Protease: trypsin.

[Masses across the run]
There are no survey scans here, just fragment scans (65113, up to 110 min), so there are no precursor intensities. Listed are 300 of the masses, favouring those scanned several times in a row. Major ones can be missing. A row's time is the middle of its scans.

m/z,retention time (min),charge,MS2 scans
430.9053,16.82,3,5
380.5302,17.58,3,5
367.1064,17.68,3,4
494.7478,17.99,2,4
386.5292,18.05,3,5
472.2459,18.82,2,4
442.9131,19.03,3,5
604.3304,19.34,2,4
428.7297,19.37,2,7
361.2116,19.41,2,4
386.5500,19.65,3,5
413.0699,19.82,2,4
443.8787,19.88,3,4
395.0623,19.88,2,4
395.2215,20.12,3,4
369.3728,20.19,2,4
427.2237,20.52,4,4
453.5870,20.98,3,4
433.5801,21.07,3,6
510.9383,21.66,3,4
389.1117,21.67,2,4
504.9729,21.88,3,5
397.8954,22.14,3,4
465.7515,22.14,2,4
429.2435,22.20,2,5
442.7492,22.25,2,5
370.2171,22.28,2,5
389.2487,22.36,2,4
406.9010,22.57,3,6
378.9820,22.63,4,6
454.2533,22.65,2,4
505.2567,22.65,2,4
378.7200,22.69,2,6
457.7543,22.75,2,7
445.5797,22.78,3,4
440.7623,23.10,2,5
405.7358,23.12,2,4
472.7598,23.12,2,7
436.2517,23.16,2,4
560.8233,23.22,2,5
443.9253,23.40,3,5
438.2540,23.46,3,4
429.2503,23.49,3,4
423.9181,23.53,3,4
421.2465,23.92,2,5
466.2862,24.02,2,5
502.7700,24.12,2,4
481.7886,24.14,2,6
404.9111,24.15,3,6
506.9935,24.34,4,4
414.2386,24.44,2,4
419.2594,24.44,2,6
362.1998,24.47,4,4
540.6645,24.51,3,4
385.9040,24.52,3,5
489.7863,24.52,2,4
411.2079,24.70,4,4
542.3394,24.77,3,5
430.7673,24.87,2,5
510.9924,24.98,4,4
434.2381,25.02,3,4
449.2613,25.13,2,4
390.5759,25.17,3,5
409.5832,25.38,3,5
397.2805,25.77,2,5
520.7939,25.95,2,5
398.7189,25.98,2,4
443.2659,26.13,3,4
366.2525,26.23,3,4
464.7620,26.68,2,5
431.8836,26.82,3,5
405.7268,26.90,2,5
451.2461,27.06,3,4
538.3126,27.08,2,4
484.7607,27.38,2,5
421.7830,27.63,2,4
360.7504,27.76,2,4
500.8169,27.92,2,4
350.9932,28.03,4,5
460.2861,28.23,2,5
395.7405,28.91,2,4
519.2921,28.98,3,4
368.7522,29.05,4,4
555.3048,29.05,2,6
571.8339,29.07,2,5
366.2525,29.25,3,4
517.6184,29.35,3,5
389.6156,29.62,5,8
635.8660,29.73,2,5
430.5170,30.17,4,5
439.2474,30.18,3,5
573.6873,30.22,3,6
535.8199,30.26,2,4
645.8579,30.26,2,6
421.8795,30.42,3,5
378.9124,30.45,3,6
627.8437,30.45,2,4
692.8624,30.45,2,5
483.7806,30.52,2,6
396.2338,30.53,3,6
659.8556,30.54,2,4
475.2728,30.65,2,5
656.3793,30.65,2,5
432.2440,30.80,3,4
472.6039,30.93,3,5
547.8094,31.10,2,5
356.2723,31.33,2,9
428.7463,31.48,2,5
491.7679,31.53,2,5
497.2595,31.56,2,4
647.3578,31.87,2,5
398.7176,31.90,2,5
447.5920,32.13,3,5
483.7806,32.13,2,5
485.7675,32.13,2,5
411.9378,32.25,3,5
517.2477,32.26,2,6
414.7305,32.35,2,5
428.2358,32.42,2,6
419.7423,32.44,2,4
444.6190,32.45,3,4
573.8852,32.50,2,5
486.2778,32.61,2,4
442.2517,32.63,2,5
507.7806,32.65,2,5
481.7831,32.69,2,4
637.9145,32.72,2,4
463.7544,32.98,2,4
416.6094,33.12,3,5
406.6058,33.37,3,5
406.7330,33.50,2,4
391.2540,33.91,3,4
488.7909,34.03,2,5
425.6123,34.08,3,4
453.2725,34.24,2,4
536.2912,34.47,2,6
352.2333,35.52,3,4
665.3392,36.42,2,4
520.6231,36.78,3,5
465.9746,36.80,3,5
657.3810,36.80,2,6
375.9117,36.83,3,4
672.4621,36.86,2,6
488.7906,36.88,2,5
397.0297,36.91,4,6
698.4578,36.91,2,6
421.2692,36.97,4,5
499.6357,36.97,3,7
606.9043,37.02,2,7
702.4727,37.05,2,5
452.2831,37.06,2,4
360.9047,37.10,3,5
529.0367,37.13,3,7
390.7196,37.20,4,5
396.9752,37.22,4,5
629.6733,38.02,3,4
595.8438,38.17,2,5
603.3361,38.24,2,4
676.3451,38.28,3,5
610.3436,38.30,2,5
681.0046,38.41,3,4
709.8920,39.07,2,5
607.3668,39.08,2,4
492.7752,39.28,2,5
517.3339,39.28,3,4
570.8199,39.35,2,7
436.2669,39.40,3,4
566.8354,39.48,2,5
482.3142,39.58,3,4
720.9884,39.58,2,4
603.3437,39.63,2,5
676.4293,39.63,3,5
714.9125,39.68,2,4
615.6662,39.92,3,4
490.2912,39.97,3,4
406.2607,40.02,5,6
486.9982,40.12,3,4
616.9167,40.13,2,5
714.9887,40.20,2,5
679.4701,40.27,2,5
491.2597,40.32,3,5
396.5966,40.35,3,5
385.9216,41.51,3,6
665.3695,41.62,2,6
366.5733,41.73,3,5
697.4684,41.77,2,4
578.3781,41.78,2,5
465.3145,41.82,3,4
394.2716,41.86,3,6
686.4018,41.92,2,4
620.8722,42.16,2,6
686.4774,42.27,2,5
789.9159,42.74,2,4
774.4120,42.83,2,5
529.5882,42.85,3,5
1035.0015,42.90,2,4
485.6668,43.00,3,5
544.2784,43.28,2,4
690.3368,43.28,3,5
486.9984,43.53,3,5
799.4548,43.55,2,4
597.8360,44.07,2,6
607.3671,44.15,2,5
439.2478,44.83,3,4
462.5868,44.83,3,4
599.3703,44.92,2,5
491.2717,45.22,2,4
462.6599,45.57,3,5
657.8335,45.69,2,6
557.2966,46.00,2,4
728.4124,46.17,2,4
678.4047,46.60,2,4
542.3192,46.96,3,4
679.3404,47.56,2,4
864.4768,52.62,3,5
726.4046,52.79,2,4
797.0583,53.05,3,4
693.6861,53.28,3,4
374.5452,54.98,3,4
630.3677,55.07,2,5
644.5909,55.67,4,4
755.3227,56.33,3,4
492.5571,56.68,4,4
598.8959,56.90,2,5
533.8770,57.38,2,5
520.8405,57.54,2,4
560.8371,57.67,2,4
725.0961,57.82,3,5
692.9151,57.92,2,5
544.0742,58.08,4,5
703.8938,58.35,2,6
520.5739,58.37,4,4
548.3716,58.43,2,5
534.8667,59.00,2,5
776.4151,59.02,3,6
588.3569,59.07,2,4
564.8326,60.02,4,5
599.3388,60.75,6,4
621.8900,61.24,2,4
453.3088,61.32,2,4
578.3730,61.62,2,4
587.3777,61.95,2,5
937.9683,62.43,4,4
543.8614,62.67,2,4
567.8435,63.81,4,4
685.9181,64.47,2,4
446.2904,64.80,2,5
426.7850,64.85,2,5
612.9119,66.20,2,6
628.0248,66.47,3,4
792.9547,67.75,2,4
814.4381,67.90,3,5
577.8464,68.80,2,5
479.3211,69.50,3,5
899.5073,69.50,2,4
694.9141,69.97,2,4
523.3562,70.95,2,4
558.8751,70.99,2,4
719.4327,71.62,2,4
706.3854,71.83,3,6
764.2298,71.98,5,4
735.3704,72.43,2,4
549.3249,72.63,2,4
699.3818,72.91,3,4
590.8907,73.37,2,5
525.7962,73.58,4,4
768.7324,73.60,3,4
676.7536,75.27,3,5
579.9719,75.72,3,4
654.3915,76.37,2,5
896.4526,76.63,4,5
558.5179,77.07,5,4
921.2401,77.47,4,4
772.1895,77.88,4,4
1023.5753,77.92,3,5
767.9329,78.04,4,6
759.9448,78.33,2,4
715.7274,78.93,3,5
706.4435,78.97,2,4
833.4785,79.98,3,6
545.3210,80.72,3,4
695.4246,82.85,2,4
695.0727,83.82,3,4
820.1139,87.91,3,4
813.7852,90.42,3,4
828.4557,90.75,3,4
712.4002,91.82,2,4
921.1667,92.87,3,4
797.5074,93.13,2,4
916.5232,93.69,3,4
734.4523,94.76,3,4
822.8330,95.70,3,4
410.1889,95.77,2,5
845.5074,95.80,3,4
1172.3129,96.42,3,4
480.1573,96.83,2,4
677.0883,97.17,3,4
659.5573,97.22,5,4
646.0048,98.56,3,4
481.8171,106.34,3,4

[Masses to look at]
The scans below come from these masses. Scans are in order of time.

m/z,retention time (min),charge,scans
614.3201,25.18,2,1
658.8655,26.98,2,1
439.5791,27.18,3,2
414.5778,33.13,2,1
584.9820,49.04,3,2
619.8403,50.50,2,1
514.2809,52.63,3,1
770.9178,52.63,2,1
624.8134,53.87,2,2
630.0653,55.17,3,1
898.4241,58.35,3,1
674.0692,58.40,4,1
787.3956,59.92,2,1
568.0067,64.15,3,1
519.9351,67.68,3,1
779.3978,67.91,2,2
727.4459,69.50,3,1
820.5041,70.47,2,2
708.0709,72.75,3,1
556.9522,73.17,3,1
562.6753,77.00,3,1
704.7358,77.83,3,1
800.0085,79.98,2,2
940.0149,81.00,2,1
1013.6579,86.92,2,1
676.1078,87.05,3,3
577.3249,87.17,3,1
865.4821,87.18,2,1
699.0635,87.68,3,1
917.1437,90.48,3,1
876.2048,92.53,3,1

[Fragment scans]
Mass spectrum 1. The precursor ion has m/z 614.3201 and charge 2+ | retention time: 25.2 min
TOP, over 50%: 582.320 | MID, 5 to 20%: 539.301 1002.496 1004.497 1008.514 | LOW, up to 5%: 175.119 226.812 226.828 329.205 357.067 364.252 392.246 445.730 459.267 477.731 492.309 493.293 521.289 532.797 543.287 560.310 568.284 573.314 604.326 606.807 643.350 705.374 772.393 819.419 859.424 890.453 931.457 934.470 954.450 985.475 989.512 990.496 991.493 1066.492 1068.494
Candidate: (tmtpro)-SEM(ox)TNAVR [0.90]
Identified fragments: 175.119 = y1, 459.267 = y4, 560.310 = y5, 392.246 = b1, 521.289 = b2, 954.450 = b6, 543.287 = y5-NH3, 643.350 = y6-CH4SO, 772.393 = y7-CH4SO, 604.326 = b3-CH4SO, 705.374 = b4-CH4SO, 819.419 = b5-CH4SO, 890.453 = b6-CH4SO, 364.252 = a1, 493.293 = a2, 582.320 = prec-CH4SO^2

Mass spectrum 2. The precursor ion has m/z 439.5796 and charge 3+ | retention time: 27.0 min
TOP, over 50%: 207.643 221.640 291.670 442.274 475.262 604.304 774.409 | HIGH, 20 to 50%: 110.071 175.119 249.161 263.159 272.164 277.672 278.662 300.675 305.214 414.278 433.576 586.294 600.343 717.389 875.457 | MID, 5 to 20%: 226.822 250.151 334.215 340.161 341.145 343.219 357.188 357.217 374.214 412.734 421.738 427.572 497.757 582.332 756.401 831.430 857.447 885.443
Candidate: (tmtpro)-HTGLETQAR [0.99]
Identified fragments: 175.119 = y1, 374.214 = y3, 475.262 = y4, 604.304 = y5, 717.389 = y6, 774.409 = y7, 875.457 = y8, 442.274 = b1, 221.640 = b1^2, 272.164 = b2^2, 600.343 = b3, 300.675 = b3^2, 357.217 = b4^2, 421.738 = b5^2, 357.188 = y3-NH3, 586.294 = y5-H2O, 756.401 = y7-H2O, 857.447 = y8-H2O, 263.159 = b2-H2O^2, 582.332 = b3-H2O, 291.670 = b3-H2O^2, 412.734 = b5-H2O^2, 414.278 = a1, 433.576 = prec-H2O^3, 110.071 = H immonium, 305.214 = tag ion

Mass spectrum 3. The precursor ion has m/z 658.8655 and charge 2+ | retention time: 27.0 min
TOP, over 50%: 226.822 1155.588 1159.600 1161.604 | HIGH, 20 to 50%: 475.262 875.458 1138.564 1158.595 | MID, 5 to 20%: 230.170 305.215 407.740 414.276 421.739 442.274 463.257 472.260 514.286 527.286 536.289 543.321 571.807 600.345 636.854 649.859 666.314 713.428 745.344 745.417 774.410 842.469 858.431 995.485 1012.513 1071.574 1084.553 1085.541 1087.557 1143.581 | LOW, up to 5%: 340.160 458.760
The same neutral mass as scan 2, in a different charge state and at about the same time. Shared peaks include that scan's b1, b3, b5^2, y4, y7 and y8.
Candidate: (tmtpro)-HTGLETQAR [0.99]
Identified fragments: 475.262 = y4, 774.410 = y7, 875.458 = y8, 442.274 = b1, 543.321 = b2, 600.345 = b3, 713.428 = b4, 842.469 = b5, 421.739 = b5^2, 472.260 = b6^2, 1071.574 = b7, 536.289 = b7^2, 571.807 = b8^2, 858.431 = y8-NH3, 463.257 = b6-H2O^2, 527.286 = b7-H2O^2, 414.276 = a1, 649.859 = prec-H2O^2, 305.215 = tag ion

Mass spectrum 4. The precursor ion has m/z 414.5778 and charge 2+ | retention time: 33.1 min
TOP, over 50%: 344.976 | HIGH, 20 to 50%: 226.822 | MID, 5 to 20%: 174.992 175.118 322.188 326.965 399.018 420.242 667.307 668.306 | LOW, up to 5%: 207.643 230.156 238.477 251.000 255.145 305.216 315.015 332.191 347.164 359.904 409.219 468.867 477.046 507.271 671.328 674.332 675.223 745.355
Candidate: no confident match

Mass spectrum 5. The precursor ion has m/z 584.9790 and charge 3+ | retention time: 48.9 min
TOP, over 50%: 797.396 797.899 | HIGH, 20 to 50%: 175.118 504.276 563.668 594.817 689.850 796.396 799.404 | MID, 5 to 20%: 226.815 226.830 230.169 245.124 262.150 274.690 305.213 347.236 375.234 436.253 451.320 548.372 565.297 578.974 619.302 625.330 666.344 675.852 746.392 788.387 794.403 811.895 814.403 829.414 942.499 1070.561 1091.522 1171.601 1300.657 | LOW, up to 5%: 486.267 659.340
Candidate: (tmtpro)-METQIRADEISR [0.99]
Identified fragments: 175.118 = y1, 262.150 = y2, 375.234 = y3, 504.276 = y4, 619.302 = y5, 594.817 = y10^2, 659.340 = y11^2, 436.253 = b1, 565.297 = b2, 666.344 = b3, 794.403 = b4, 625.330 = b8^2, 689.850 = b9^2, 746.392 = b10^2, 245.124 = y2-NH3, 486.267 = y4-H2O, 829.414 = y7-NH3, 942.499 = y8-NH3, 1070.561 = y9-NH3, 1171.601 = y10-NH3, 1300.657 = y11-NH3, 578.974 = prec-H2O^3, 305.213 = tag ion

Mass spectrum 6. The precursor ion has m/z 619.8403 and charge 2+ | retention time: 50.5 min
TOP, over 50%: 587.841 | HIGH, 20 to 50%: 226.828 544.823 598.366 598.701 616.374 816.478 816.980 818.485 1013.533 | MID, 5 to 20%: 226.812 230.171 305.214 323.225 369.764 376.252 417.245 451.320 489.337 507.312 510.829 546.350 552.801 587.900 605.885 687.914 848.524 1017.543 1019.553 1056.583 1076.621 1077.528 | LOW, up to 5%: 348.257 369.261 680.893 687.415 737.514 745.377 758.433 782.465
Candidate: (tmtpro)-ALGM(ox)ELER [0.90]
Identified fragments: 417.245 = y3, 376.252 = b1, 489.337 = b2, 546.350 = b3, 758.433 = b5-CH4SO, 348.257 = a1, 587.841 = prec-CH4SO^2, 305.214 = tag ion

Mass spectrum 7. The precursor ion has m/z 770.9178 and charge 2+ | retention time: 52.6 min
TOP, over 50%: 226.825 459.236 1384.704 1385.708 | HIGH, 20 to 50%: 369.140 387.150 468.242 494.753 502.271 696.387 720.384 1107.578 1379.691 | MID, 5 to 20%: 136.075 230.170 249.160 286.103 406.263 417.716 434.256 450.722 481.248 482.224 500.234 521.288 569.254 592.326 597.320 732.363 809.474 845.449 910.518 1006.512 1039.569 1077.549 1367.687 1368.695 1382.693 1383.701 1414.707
Candidate: (tmtpro)-EYVLTEAQQR [0.99]
Identified fragments: 502.271 = y4, 732.363 = y6, 845.449 = y7, 1107.578 = y9, 434.256 = b1, 597.320 = b2, 696.387 = b3, 809.474 = b4, 910.518 = b5, 1039.569 = b6, 406.263 = a1, 136.075 = Y immonium

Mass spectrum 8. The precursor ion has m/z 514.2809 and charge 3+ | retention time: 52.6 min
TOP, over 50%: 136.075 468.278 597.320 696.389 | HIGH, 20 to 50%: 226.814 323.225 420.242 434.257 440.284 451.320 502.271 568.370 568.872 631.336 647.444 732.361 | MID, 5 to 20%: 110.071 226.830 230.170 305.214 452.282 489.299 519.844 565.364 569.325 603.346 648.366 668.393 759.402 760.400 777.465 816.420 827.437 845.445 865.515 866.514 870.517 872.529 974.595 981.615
The same neutral mass as scan 7, at another charge and at about the same time. Recurring here: scan 7's b1, b2, b3, y4, y6 and y7.
Candidate: (tmtpro)-EYVLTEAQQR [0.99]
Identified fragments: 502.271 = y4, 732.361 = y6, 845.445 = y7, 434.257 = b1, 597.320 = b2, 696.389 = b3, 827.437 = y7-H2O, 569.325 = a2, 668.393 = a3, 136.075 = Y immonium, 305.214 = tag ion

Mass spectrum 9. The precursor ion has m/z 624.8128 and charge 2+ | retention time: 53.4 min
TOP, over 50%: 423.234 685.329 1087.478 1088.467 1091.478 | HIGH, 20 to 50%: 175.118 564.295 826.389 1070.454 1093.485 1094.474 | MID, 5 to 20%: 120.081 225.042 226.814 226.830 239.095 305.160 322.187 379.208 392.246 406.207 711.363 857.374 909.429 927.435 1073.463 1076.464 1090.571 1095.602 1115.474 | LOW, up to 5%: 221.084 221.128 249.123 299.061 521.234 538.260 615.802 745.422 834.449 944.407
Candidate: (tmtpro)-SGDFDTFR [0.99]
Identified fragments: 175.118 = y1, 322.187 = y2, 423.234 = y3, 538.260 = y4, 685.329 = y5, 857.374 = y7, 392.246 = b1, 564.295 = b3, 711.363 = b4, 826.389 = b5, 927.435 = b6, 305.160 = y2-NH3, 406.207 = y3-NH3, 521.234 = y4-NH3, 909.429 = b6-H2O, 615.802 = prec-H2O^2, 221.128 = TF-CO internal, 249.123 = TF internal, 120.081 = F immonium

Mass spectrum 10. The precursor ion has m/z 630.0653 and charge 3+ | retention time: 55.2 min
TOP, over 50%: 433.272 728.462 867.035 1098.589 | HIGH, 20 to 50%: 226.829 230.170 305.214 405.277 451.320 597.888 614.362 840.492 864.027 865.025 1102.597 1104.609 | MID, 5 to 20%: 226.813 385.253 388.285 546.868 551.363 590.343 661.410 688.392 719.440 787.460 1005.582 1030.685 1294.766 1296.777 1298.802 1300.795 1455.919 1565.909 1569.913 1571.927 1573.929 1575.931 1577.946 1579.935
Candidate: (tmtpro)-QPASVAFK(tmtpro)K(tmtpro) [0.99]
Identified fragments: 451.320 = y1, 1030.685 = y3, 551.363 = y4^2, 1455.919 = y8, 728.462 = y8^2, 433.272 = b1, 688.392 = b4, 787.460 = b5, 1005.582 = b7, 719.440 = b8^2, 840.492 = b6-H2O, 405.277 = a1, 305.214 = tag ion

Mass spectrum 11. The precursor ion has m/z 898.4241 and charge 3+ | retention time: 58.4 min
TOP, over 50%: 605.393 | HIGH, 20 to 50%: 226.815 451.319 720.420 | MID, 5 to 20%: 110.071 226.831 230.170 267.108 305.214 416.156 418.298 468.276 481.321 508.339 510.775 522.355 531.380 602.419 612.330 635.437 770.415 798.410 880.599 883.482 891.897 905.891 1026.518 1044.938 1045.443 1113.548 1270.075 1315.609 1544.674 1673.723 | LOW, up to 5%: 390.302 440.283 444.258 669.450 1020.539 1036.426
Candidate: (tmtpro)-YSGWVESSDNDEHYDPGK(tmtpro) [0.99]
Identified fragments: 451.319 = y1, 508.339 = y2, 605.393 = y3, 720.420 = y4, 883.482 = y5, 1020.539 = y6, 510.775 = y6^2, 468.276 = b1, 612.330 = b3, 798.410 = b4, 1026.518 = b6, 1113.548 = b7, 1315.609 = b9, 1544.674 = b11, 1673.723 = b12, 905.891 = b13^2, 1044.938 = b15^2, 1036.426 = b15-NH3^2, 440.283 = a1, 770.415 = a4, 267.108 = EH internal, 416.156 = HYD internal, 110.071 = H immonium, 305.214 = tag ion, 1045.443 = b15^2 M+1

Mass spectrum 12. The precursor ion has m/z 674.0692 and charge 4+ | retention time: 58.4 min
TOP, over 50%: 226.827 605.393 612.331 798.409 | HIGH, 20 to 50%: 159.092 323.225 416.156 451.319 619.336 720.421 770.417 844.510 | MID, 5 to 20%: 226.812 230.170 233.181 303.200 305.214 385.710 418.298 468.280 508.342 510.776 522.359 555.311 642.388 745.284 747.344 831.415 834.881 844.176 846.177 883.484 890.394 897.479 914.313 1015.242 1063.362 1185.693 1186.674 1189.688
Same neutral mass as scan 11, in a different charge state and at about the same time. Shared peaks include that scan's b3, b4, y1, y2, y3, y4, y5 and y6^2.
Candidate: (tmtpro)-YSGWVESSDNDEHYDPGK(tmtpro) [0.99]
Identified fragments: 451.319 = y1, 508.342 = y2, 605.393 = y3, 303.200 = y3^2, 720.421 = y4, 883.484 = y5, 510.776 = y6^2, 747.344 = y10^2, 468.280 = b1, 555.311 = b2, 612.331 = b3, 798.409 = b4, 897.479 = b5, 770.417 = a4, 416.156 = HYD internal, 159.092 = W immonium, 305.214 = tag ion

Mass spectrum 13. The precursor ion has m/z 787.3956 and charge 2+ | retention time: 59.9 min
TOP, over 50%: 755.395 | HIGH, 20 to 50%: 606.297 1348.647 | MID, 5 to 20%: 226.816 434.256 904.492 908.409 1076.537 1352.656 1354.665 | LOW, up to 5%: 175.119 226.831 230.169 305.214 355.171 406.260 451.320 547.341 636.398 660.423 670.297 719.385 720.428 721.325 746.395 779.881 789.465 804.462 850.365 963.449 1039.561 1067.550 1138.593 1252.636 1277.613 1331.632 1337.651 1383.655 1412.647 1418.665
Candidate: (tmtpro)-EILEDYAGGM(ox)R [0.99]
Identified fragments: 175.119 = y1, 670.297 = y6, 434.256 = b1, 547.341 = b2, 660.423 = b3, 789.465 = b4, 904.492 = b5, 1067.550 = b6, 1138.593 = b7, 1252.636 = b9, 606.297 = y6-CH4SO, 721.325 = y7-CH4SO, 850.365 = y8-CH4SO, 963.449 = y9-CH4SO, 1076.537 = y10-CH4SO, 406.260 = a1, 1039.561 = a6, 755.395 = prec-CH4SO^2, 305.214 = tag ion

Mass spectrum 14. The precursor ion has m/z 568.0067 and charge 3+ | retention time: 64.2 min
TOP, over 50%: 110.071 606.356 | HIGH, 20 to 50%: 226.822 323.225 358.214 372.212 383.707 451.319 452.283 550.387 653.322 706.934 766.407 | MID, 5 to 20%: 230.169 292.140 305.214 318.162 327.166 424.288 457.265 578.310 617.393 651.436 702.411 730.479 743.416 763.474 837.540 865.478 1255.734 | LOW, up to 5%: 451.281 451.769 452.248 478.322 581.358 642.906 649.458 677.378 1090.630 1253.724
Candidate: (tmtpro)-M(ox)SNLVTSVVK(tmtpro) [0.99]
Identified fragments: 451.319 = y1, 550.387 = y2, 649.458 = y3, 837.540 = y5, 452.248 = b1, 653.322 = b3, 766.407 = b4, 865.478 = b5, 702.411 = b4-CH4SO, 305.214 = tag ion

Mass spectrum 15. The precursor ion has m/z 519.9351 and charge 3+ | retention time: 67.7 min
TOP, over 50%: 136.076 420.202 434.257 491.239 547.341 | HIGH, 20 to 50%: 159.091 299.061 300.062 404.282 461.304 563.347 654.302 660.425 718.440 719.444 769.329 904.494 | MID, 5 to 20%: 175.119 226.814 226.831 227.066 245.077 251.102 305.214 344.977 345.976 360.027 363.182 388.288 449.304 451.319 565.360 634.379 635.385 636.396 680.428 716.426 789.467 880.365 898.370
Compared with scan 13, the neutral mass is about 15.99 Da lighter. Shared peaks include scan 13's b1, b2, b3, b4, b5 and y1. Shifted by that mass: scan 13's y6 to 654.302.
Candidate: (tmtpro)-EILEDYAGGMR [0.99]
Identified fragments: 175.119 = y1, 363.182 = y3, 420.202 = y4, 491.239 = y5, 654.302 = y6, 769.329 = y7, 898.370 = y8, 434.257 = b1, 547.341 = b2, 660.425 = b3, 789.467 = b4, 904.494 = b5, 880.365 = y8-H2O, 227.066 = ED-H2O internal, 245.077 = ED internal, 136.076 = Y immonium, 305.214 = tag ion

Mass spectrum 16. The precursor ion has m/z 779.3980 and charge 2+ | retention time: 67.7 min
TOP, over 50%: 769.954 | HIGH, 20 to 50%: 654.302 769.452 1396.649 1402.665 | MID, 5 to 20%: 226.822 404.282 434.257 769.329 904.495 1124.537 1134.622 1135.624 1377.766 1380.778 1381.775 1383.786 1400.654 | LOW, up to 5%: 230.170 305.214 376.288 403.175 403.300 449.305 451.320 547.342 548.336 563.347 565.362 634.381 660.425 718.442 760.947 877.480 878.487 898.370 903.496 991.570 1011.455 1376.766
Same neutral mass as scan 15, in a different charge state and at about the same time. The peaks in common include scan 15's b1, b2, b3, b5, y6, y7 and y8.
Candidate: (tmtpro)-EILEDYAGGMR [0.99]
Identified fragments: 654.302 = y6, 769.329 = y7, 898.370 = y8, 1011.455 = y9, 1124.537 = y10, 434.257 = b1, 547.342 = b2, 660.425 = b3, 904.495 = b5, 403.175 = y4-NH3, 305.214 = tag ion

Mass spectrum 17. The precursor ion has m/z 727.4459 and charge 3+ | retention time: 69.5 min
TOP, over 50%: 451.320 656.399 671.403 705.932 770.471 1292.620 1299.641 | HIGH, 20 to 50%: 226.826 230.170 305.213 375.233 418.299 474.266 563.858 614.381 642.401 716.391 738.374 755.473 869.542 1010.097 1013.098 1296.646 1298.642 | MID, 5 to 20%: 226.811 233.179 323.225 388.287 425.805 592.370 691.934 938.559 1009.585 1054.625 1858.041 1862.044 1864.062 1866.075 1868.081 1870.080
Candidate: (tmtpro)-LK(tmtpro)FEGQVVGYK(tmtpro) [0.99]
Identified fragments: 451.320 = y1, 614.381 = y2, 671.403 = y3, 770.471 = y4, 869.542 = y5, 1054.625 = y7, 418.299 = b1, 425.805 = b2^2, 563.858 = b4^2, 592.370 = b5^2, 656.399 = b6^2, 705.932 = b7^2, 755.473 = b8^2, 305.213 = tag ion

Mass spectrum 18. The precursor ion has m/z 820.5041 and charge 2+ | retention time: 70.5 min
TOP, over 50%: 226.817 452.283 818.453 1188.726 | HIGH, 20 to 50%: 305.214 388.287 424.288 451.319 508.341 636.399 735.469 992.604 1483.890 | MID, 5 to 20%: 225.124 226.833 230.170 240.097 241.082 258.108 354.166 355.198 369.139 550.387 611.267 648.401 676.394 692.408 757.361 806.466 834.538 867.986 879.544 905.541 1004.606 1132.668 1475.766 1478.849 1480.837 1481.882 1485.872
Candidate: (tmtpro)-FPVGTVVQGK(tmtpro) [0.99]
Identified fragments: 451.319 = y1, 508.341 = y2, 636.399 = y3, 735.469 = y4, 834.538 = y5, 992.604 = y7, 1188.726 = y9, 452.283 = b1, 648.401 = b3, 806.466 = b5, 905.541 = b6, 1004.606 = b7, 1132.668 = b8, 424.288 = a1, 355.198 = PVGT internal, 305.214 = tag ion

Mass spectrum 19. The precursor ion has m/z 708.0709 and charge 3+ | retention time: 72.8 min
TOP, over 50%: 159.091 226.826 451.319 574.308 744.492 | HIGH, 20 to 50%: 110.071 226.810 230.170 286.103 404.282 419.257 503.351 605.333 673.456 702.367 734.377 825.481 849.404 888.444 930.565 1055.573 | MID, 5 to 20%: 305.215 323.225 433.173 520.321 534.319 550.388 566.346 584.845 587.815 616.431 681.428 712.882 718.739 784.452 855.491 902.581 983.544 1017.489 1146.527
Candidate: (tmtpro)-VVLGAWHTEGSMVK(tmtpro) [0.99]
Identified fragments: 451.319 = y1, 550.388 = y2, 681.428 = y3, 825.481 = y5, 1055.573 = y7, 404.282 = b1, 503.351 = b2, 616.431 = b3, 673.456 = b4, 744.492 = b5, 930.565 = b6, 534.319 = b7^2, 584.845 = b8^2, 587.815 = y8-H2O^2, 902.581 = a6, 110.071 = H immonium, 159.091 = W immonium, 305.215 = tag ion
Likely co-fragmented peptide: (tmtpro)-NWEDQEEWQGGWVR [z=3] - 574.308 = y5, 605.333 = b2, 702.367 = y6, 734.377 = b3, 849.404 = b4, 888.444 = y7, 1017.489 = y8, 1146.527 = y9

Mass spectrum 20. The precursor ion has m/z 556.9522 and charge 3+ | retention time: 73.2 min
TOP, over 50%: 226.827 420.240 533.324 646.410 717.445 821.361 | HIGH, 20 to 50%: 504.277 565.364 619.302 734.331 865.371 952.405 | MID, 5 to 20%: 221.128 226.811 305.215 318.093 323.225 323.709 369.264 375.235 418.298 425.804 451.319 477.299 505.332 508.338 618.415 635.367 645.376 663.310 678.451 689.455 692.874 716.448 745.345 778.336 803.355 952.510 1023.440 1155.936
Candidate: (tmtpro)-DLLAMSDDELSR [0.99]
Identified fragments: 375.235 = y3, 504.277 = y4, 619.302 = y5, 734.331 = y6, 821.361 = y7, 952.405 = y8, 1023.440 = y9, 420.240 = b1, 533.324 = b2, 646.410 = b3, 717.445 = b4, 803.355 = y7-H2O, 505.332 = a2, 618.415 = a3, 689.455 = a4, 318.093 = SDD internal, 305.215 = tag ion

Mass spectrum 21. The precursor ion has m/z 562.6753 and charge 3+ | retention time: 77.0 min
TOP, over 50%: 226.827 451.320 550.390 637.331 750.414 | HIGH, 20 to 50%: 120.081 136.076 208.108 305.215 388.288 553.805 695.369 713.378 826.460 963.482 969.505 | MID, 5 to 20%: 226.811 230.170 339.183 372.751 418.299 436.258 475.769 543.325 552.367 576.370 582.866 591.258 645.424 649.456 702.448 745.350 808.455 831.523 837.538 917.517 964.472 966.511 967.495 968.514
Compared with scan 14, the neutral mass is about 15.99 Da lighter. Recurring here: scan 14's y1, y2, y3 and y5. Shifted by that mass: scan 14's b1 to 436.258, b3 to 637.331, b4 to 750.414.
Candidate: (tmtpro)-MSNLVTSVVK(tmtpro) [0.99]
Identified fragments: 451.320 = y1, 550.390 = y2, 649.456 = y3, 837.538 = y5, 436.258 = b1, 637.331 = b3, 750.414 = b4, 305.215 = tag ion

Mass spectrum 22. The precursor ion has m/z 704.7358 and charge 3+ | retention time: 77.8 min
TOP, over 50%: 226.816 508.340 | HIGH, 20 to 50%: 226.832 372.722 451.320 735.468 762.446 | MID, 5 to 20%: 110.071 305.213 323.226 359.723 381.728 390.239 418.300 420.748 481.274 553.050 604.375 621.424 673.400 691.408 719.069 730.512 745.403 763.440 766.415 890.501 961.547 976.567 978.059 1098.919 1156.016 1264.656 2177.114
Candidate: (tmtpro)-LWSAQASSEINLGK(tmtpro) [0.99]
Identified fragments: 451.320 = y1, 508.340 = y2, 621.424 = y3, 735.468 = y4, 418.300 = b1, 604.375 = b2, 691.408 = b3, 762.446 = b4, 890.501 = b5, 961.547 = b6, 1264.656 = b9, 359.723 = y4-NH3^2, 673.400 = b3-H2O, 305.213 = tag ion

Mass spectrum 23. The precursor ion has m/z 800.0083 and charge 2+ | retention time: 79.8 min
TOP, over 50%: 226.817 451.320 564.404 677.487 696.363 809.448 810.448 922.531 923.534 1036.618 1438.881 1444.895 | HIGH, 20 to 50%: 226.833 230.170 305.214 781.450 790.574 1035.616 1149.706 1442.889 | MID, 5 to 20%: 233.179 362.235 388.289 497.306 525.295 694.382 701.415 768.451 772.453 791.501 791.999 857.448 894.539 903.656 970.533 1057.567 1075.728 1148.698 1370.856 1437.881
Candidate: (tmtpro)-GYGNLIIIK(tmtpro) [0.99]
Identified fragments: 451.320 = y1, 564.404 = y2, 677.487 = y3, 790.574 = y4, 903.656 = y5, 362.235 = b1, 525.295 = b2, 696.363 = b4, 809.448 = b5, 922.531 = b6, 1035.616 = b7, 1148.698 = b8, 497.306 = a2, 781.450 = a5, 894.539 = a6, 791.501 = prec-NH3^2, 305.214 = tag ion

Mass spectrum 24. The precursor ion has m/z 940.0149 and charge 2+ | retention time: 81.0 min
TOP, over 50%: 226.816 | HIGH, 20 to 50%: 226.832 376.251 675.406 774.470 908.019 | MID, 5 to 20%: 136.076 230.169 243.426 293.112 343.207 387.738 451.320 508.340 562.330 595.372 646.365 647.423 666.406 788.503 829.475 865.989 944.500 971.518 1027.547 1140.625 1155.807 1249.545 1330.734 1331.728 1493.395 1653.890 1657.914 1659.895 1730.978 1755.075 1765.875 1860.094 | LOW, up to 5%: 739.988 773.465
Candidate: (tmtpro)-AWILM(ox)DYASGK(tmtpro) [0.99]
Identified fragments: 451.320 = y1, 508.340 = y2, 595.372 = y3, 666.406 = y4, 829.475 = y5, 944.500 = y6, 376.251 = b1, 562.330 = b2, 788.503 = b4, 1140.625 = y8-CH4SO, 647.423 = a3, 908.019 = prec-CH4SO^2, 136.076 = Y immonium

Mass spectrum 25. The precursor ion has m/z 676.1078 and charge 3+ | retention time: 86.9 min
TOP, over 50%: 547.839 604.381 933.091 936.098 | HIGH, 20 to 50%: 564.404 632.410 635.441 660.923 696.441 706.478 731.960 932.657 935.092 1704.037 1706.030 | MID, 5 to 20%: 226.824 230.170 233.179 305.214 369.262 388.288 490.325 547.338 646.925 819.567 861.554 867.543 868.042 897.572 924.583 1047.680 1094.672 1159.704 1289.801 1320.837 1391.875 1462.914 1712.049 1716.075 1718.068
Candidate: (tmtpro)-K(tmtpro)LEDLLAAK(tmtpro)L [0.99]
Identified fragments: 564.404 = y2, 635.441 = y3, 706.478 = y4, 819.567 = y5, 1047.680 = y7, 1289.801 = y9, 369.262 = b1^2, 490.325 = b3^2, 1094.672 = b4, 547.839 = b4^2, 604.381 = b5^2, 1320.837 = b6, 660.923 = b6^2, 1391.875 = b7, 696.441 = b7^2, 1462.914 = b8, 731.960 = b8^2, 305.214 = tag ion

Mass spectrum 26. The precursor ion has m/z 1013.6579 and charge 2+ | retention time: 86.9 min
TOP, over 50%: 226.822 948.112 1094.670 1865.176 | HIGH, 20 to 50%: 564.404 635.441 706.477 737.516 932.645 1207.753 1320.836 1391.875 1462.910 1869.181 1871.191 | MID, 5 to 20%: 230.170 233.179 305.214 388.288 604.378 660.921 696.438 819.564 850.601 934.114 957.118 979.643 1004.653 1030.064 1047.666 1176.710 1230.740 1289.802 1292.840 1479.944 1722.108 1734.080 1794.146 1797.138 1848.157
The same neutral mass as scan 25, at another charge and at about the same time. Shared peaks include that scan's b7^2, b8, y2, y3, y4, y5, y7 and y9.
Candidate: (tmtpro)-K(tmtpro)LEDLLAAK(tmtpro)L [0.99]
Identified fragments: 564.404 = y2, 635.441 = y3, 706.477 = y4, 819.564 = y5, 932.645 = y6, 1047.666 = y7, 1176.710 = y8, 1289.802 = y9, 737.516 = b1, 850.601 = b2, 979.643 = b3, 1094.670 = b4, 1207.753 = b5, 604.378 = b5^2, 1320.836 = b6, 660.921 = b6^2, 1391.875 = b7, 696.438 = b7^2, 1462.910 = b8, 948.112 = b9^2, 1292.840 = a6, 1004.653 = prec-H2O^2, 305.214 = tag ion

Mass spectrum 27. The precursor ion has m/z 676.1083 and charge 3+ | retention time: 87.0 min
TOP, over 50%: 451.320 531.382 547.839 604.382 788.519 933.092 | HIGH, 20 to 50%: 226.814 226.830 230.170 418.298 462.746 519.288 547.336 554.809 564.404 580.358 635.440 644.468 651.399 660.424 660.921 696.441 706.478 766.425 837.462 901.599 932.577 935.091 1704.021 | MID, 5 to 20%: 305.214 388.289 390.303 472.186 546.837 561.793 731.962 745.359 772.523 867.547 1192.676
The same precursor as scan 25 and at about the same time. The peaks in common include that scan's b4^2, b5^2, b6^2, b7^2, b8^2, y2, y3 and y4.
Candidate: (tmtpro)-K(tmtpro)LEDLLAAK(tmtpro)L [0.99]
Identified fragments: 564.404 = y2, 635.440 = y3, 706.478 = y4, 547.839 = b4^2, 604.382 = b5^2, 660.921 = b6^2, 696.441 = b7^2, 731.962 = b8^2, 305.214 = tag ion

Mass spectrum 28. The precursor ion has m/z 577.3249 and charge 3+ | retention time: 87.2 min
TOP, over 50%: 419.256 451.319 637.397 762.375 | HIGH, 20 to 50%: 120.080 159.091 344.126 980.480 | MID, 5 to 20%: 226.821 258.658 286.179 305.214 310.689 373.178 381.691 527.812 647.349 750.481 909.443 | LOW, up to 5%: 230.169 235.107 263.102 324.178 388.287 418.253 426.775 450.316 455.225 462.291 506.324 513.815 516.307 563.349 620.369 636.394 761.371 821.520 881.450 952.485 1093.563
Candidate: (tmtpro)-NPMDFALWK(tmtpro) [0.99]
Identified fragments: 451.319 = y1, 637.397 = y2, 750.481 = y3, 821.520 = y4, 419.256 = b1, 516.307 = b2, 647.349 = b3, 762.375 = b4, 909.443 = b5, 980.480 = b6, 1093.563 = b7, 620.369 = y2-NH3, 310.689 = y2-NH3^2, 881.450 = a5, 952.485 = a6, 235.107 = DF-CO internal, 263.102 = DF internal, 344.126 = PMD internal, 120.080 = F immonium, 159.091 = W immonium, 305.214 = tag ion

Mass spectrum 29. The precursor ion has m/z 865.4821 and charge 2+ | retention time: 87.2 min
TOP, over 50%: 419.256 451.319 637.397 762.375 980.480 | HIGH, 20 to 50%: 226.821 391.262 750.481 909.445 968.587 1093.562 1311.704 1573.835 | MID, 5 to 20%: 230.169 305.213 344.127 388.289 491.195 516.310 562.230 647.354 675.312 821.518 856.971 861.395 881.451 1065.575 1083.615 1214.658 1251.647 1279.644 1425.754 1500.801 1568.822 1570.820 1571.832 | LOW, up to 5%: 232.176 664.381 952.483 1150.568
The same neutral mass as scan 28, in a different charge state and at about the same time. Recurring here: scan 28's b4, b5, b6, b7, y1, y2, y3 and y4.
Candidate: (tmtpro)-NPMDFALWK(tmtpro) [0.99]
Identified fragments: 451.319 = y1, 637.397 = y2, 750.481 = y3, 821.518 = y4, 968.587 = y5, 1083.615 = y6, 1214.658 = y7, 1311.704 = y8, 419.256 = b1, 516.310 = b2, 647.354 = b3, 762.375 = b4, 909.445 = b5, 980.480 = b6, 1093.562 = b7, 1279.644 = b8, 391.262 = a1, 881.451 = a5, 952.483 = a6, 1065.575 = a7, 1251.647 = a8, 856.971 = prec-NH3^2, 344.127 = PMD internal, 491.195 = PMDF internal, 562.230 = PMDFA internal, 675.312 = PMDFAL internal, 305.213 = tag ion

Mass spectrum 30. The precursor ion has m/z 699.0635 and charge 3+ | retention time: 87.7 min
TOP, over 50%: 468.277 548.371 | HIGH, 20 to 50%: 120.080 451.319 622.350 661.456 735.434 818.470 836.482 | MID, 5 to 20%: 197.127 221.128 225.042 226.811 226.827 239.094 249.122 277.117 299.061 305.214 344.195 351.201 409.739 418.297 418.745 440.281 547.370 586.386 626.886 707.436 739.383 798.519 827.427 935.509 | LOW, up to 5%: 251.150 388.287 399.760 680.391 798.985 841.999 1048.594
Candidate: unidentified
Seems to contain ions of: (tmtpro)-YPGLTFESPVFVNGAIHLPK(tmtpro) [z=4] - 451.319 = y1, 548.371 = y2, 622.350 = b3, 661.456 = y3, 735.434 = b4, 798.519 = y4, 836.482 = b5

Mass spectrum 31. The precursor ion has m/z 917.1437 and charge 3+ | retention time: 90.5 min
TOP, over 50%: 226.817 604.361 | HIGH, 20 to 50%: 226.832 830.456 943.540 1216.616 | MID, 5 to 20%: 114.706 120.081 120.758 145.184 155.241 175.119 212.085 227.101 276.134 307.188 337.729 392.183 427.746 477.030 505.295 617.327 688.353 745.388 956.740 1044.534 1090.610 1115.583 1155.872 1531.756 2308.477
Candidate: (tmtpro)-EAVPELFQSEVTAENLAAELER [0.99]
Identified fragments: 175.119 = y1, 617.327 = y5, 1044.534 = y9, 1216.616 = y11, 1531.756 = y14, 505.295 = b2, 604.361 = b3, 830.456 = b5, 943.540 = b6, 1090.610 = b7, 227.101 = PE internal, 276.134 = FQ internal, 120.081 = F immonium

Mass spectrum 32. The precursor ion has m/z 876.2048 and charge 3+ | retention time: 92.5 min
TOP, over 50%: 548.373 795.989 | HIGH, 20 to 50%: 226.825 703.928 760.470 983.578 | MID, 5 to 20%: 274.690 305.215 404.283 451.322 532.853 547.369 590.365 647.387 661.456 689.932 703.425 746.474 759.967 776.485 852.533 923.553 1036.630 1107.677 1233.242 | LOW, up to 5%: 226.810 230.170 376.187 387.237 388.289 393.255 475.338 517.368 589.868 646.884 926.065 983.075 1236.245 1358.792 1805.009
Candidate: (tmtpro)-VLK(tmtpro)DDNLLALFDIPK(tmtpro) [0.99]
Identified fragments: 451.322 = y1, 548.373 = y2, 274.690 = y2^2, 661.456 = y3, 776.485 = y4, 923.553 = y5, 1036.630 = y6, 1107.677 = y7, 404.283 = b1, 517.368 = b2, 475.338 = b3^2, 532.853 = b4^2, 590.365 = b5^2, 647.387 = b6^2, 703.928 = b7^2, 760.470 = b8^2, 795.989 = b9^2, 852.533 = b10^2, 926.065 = b11^2, 983.578 = b12^2, 376.187 = LFD internal, 305.215 = tag ion

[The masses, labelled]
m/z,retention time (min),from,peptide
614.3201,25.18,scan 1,(tmtpro)-SEM(ox)TNAVR
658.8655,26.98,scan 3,(tmtpro)-HTGLETQAR
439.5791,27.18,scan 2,(tmtpro)-HTGLETQAR
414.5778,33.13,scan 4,unassigned
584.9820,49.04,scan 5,(tmtpro)-METQIRADEISR
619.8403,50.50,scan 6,(tmtpro)-ALGM(ox)ELER
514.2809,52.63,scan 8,(tmtpro)-EYVLTEAQQR
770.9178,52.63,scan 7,(tmtpro)-EYVLTEAQQR
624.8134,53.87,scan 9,(tmtpro)-SGDFDTFR
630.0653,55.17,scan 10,(tmtpro)-QPASVAFK(tmtpro)K(tmtpro)
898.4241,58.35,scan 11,(tmtpro)-YSGWVESSDNDEHYDPGK(tmtpro)
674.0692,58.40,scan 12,(tmtpro)-YSGWVESSDNDEHYDPGK(tmtpro)
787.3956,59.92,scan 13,(tmtpro)-EILEDYAGGM(ox)R
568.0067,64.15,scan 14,(tmtpro)-M(ox)SNLVTSVVK(tmtpro)
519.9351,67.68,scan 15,(tmtpro)-EILEDYAGGMR
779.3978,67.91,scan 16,(tmtpro)-EILEDYAGGMR
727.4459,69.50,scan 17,(tmtpro)-LK(tmtpro)FEGQVVGYK(tmtpro)
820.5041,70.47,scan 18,(tmtpro)-FPVGTVVQGK(tmtpro)
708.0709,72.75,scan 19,(tmtpro)-VVLGAWHTEGSMVK(tmtpro)
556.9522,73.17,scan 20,(tmtpro)-DLLAMSDDELSR
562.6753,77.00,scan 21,(tmtpro)-MSNLVTSVVK(tmtpro)
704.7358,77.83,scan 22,(tmtpro)-LWSAQASSEINLGK(tmtpro)
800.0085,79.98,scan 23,(tmtpro)-GYGNLIIIK(tmtpro)
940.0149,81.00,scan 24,(tmtpro)-AWILM(ox)DYASGK(tmtpro)
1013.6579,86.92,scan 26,(tmtpro)-K(tmtpro)LEDLLAAK(tmtpro)L
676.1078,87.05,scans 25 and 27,(tmtpro)-K(tmtpro)LEDLLAAK(tmtpro)L
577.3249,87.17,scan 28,(tmtpro)-NPMDFALWK(tmtpro)
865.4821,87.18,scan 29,(tmtpro)-NPMDFALWK(tmtpro)
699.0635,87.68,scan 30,unassigned
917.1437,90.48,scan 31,(tmtpro)-EAVPELFQSEVTAENLAAELER
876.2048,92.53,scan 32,(tmtpro)-VLK(tmtpro)DDNLLALFDIPK(tmtpro)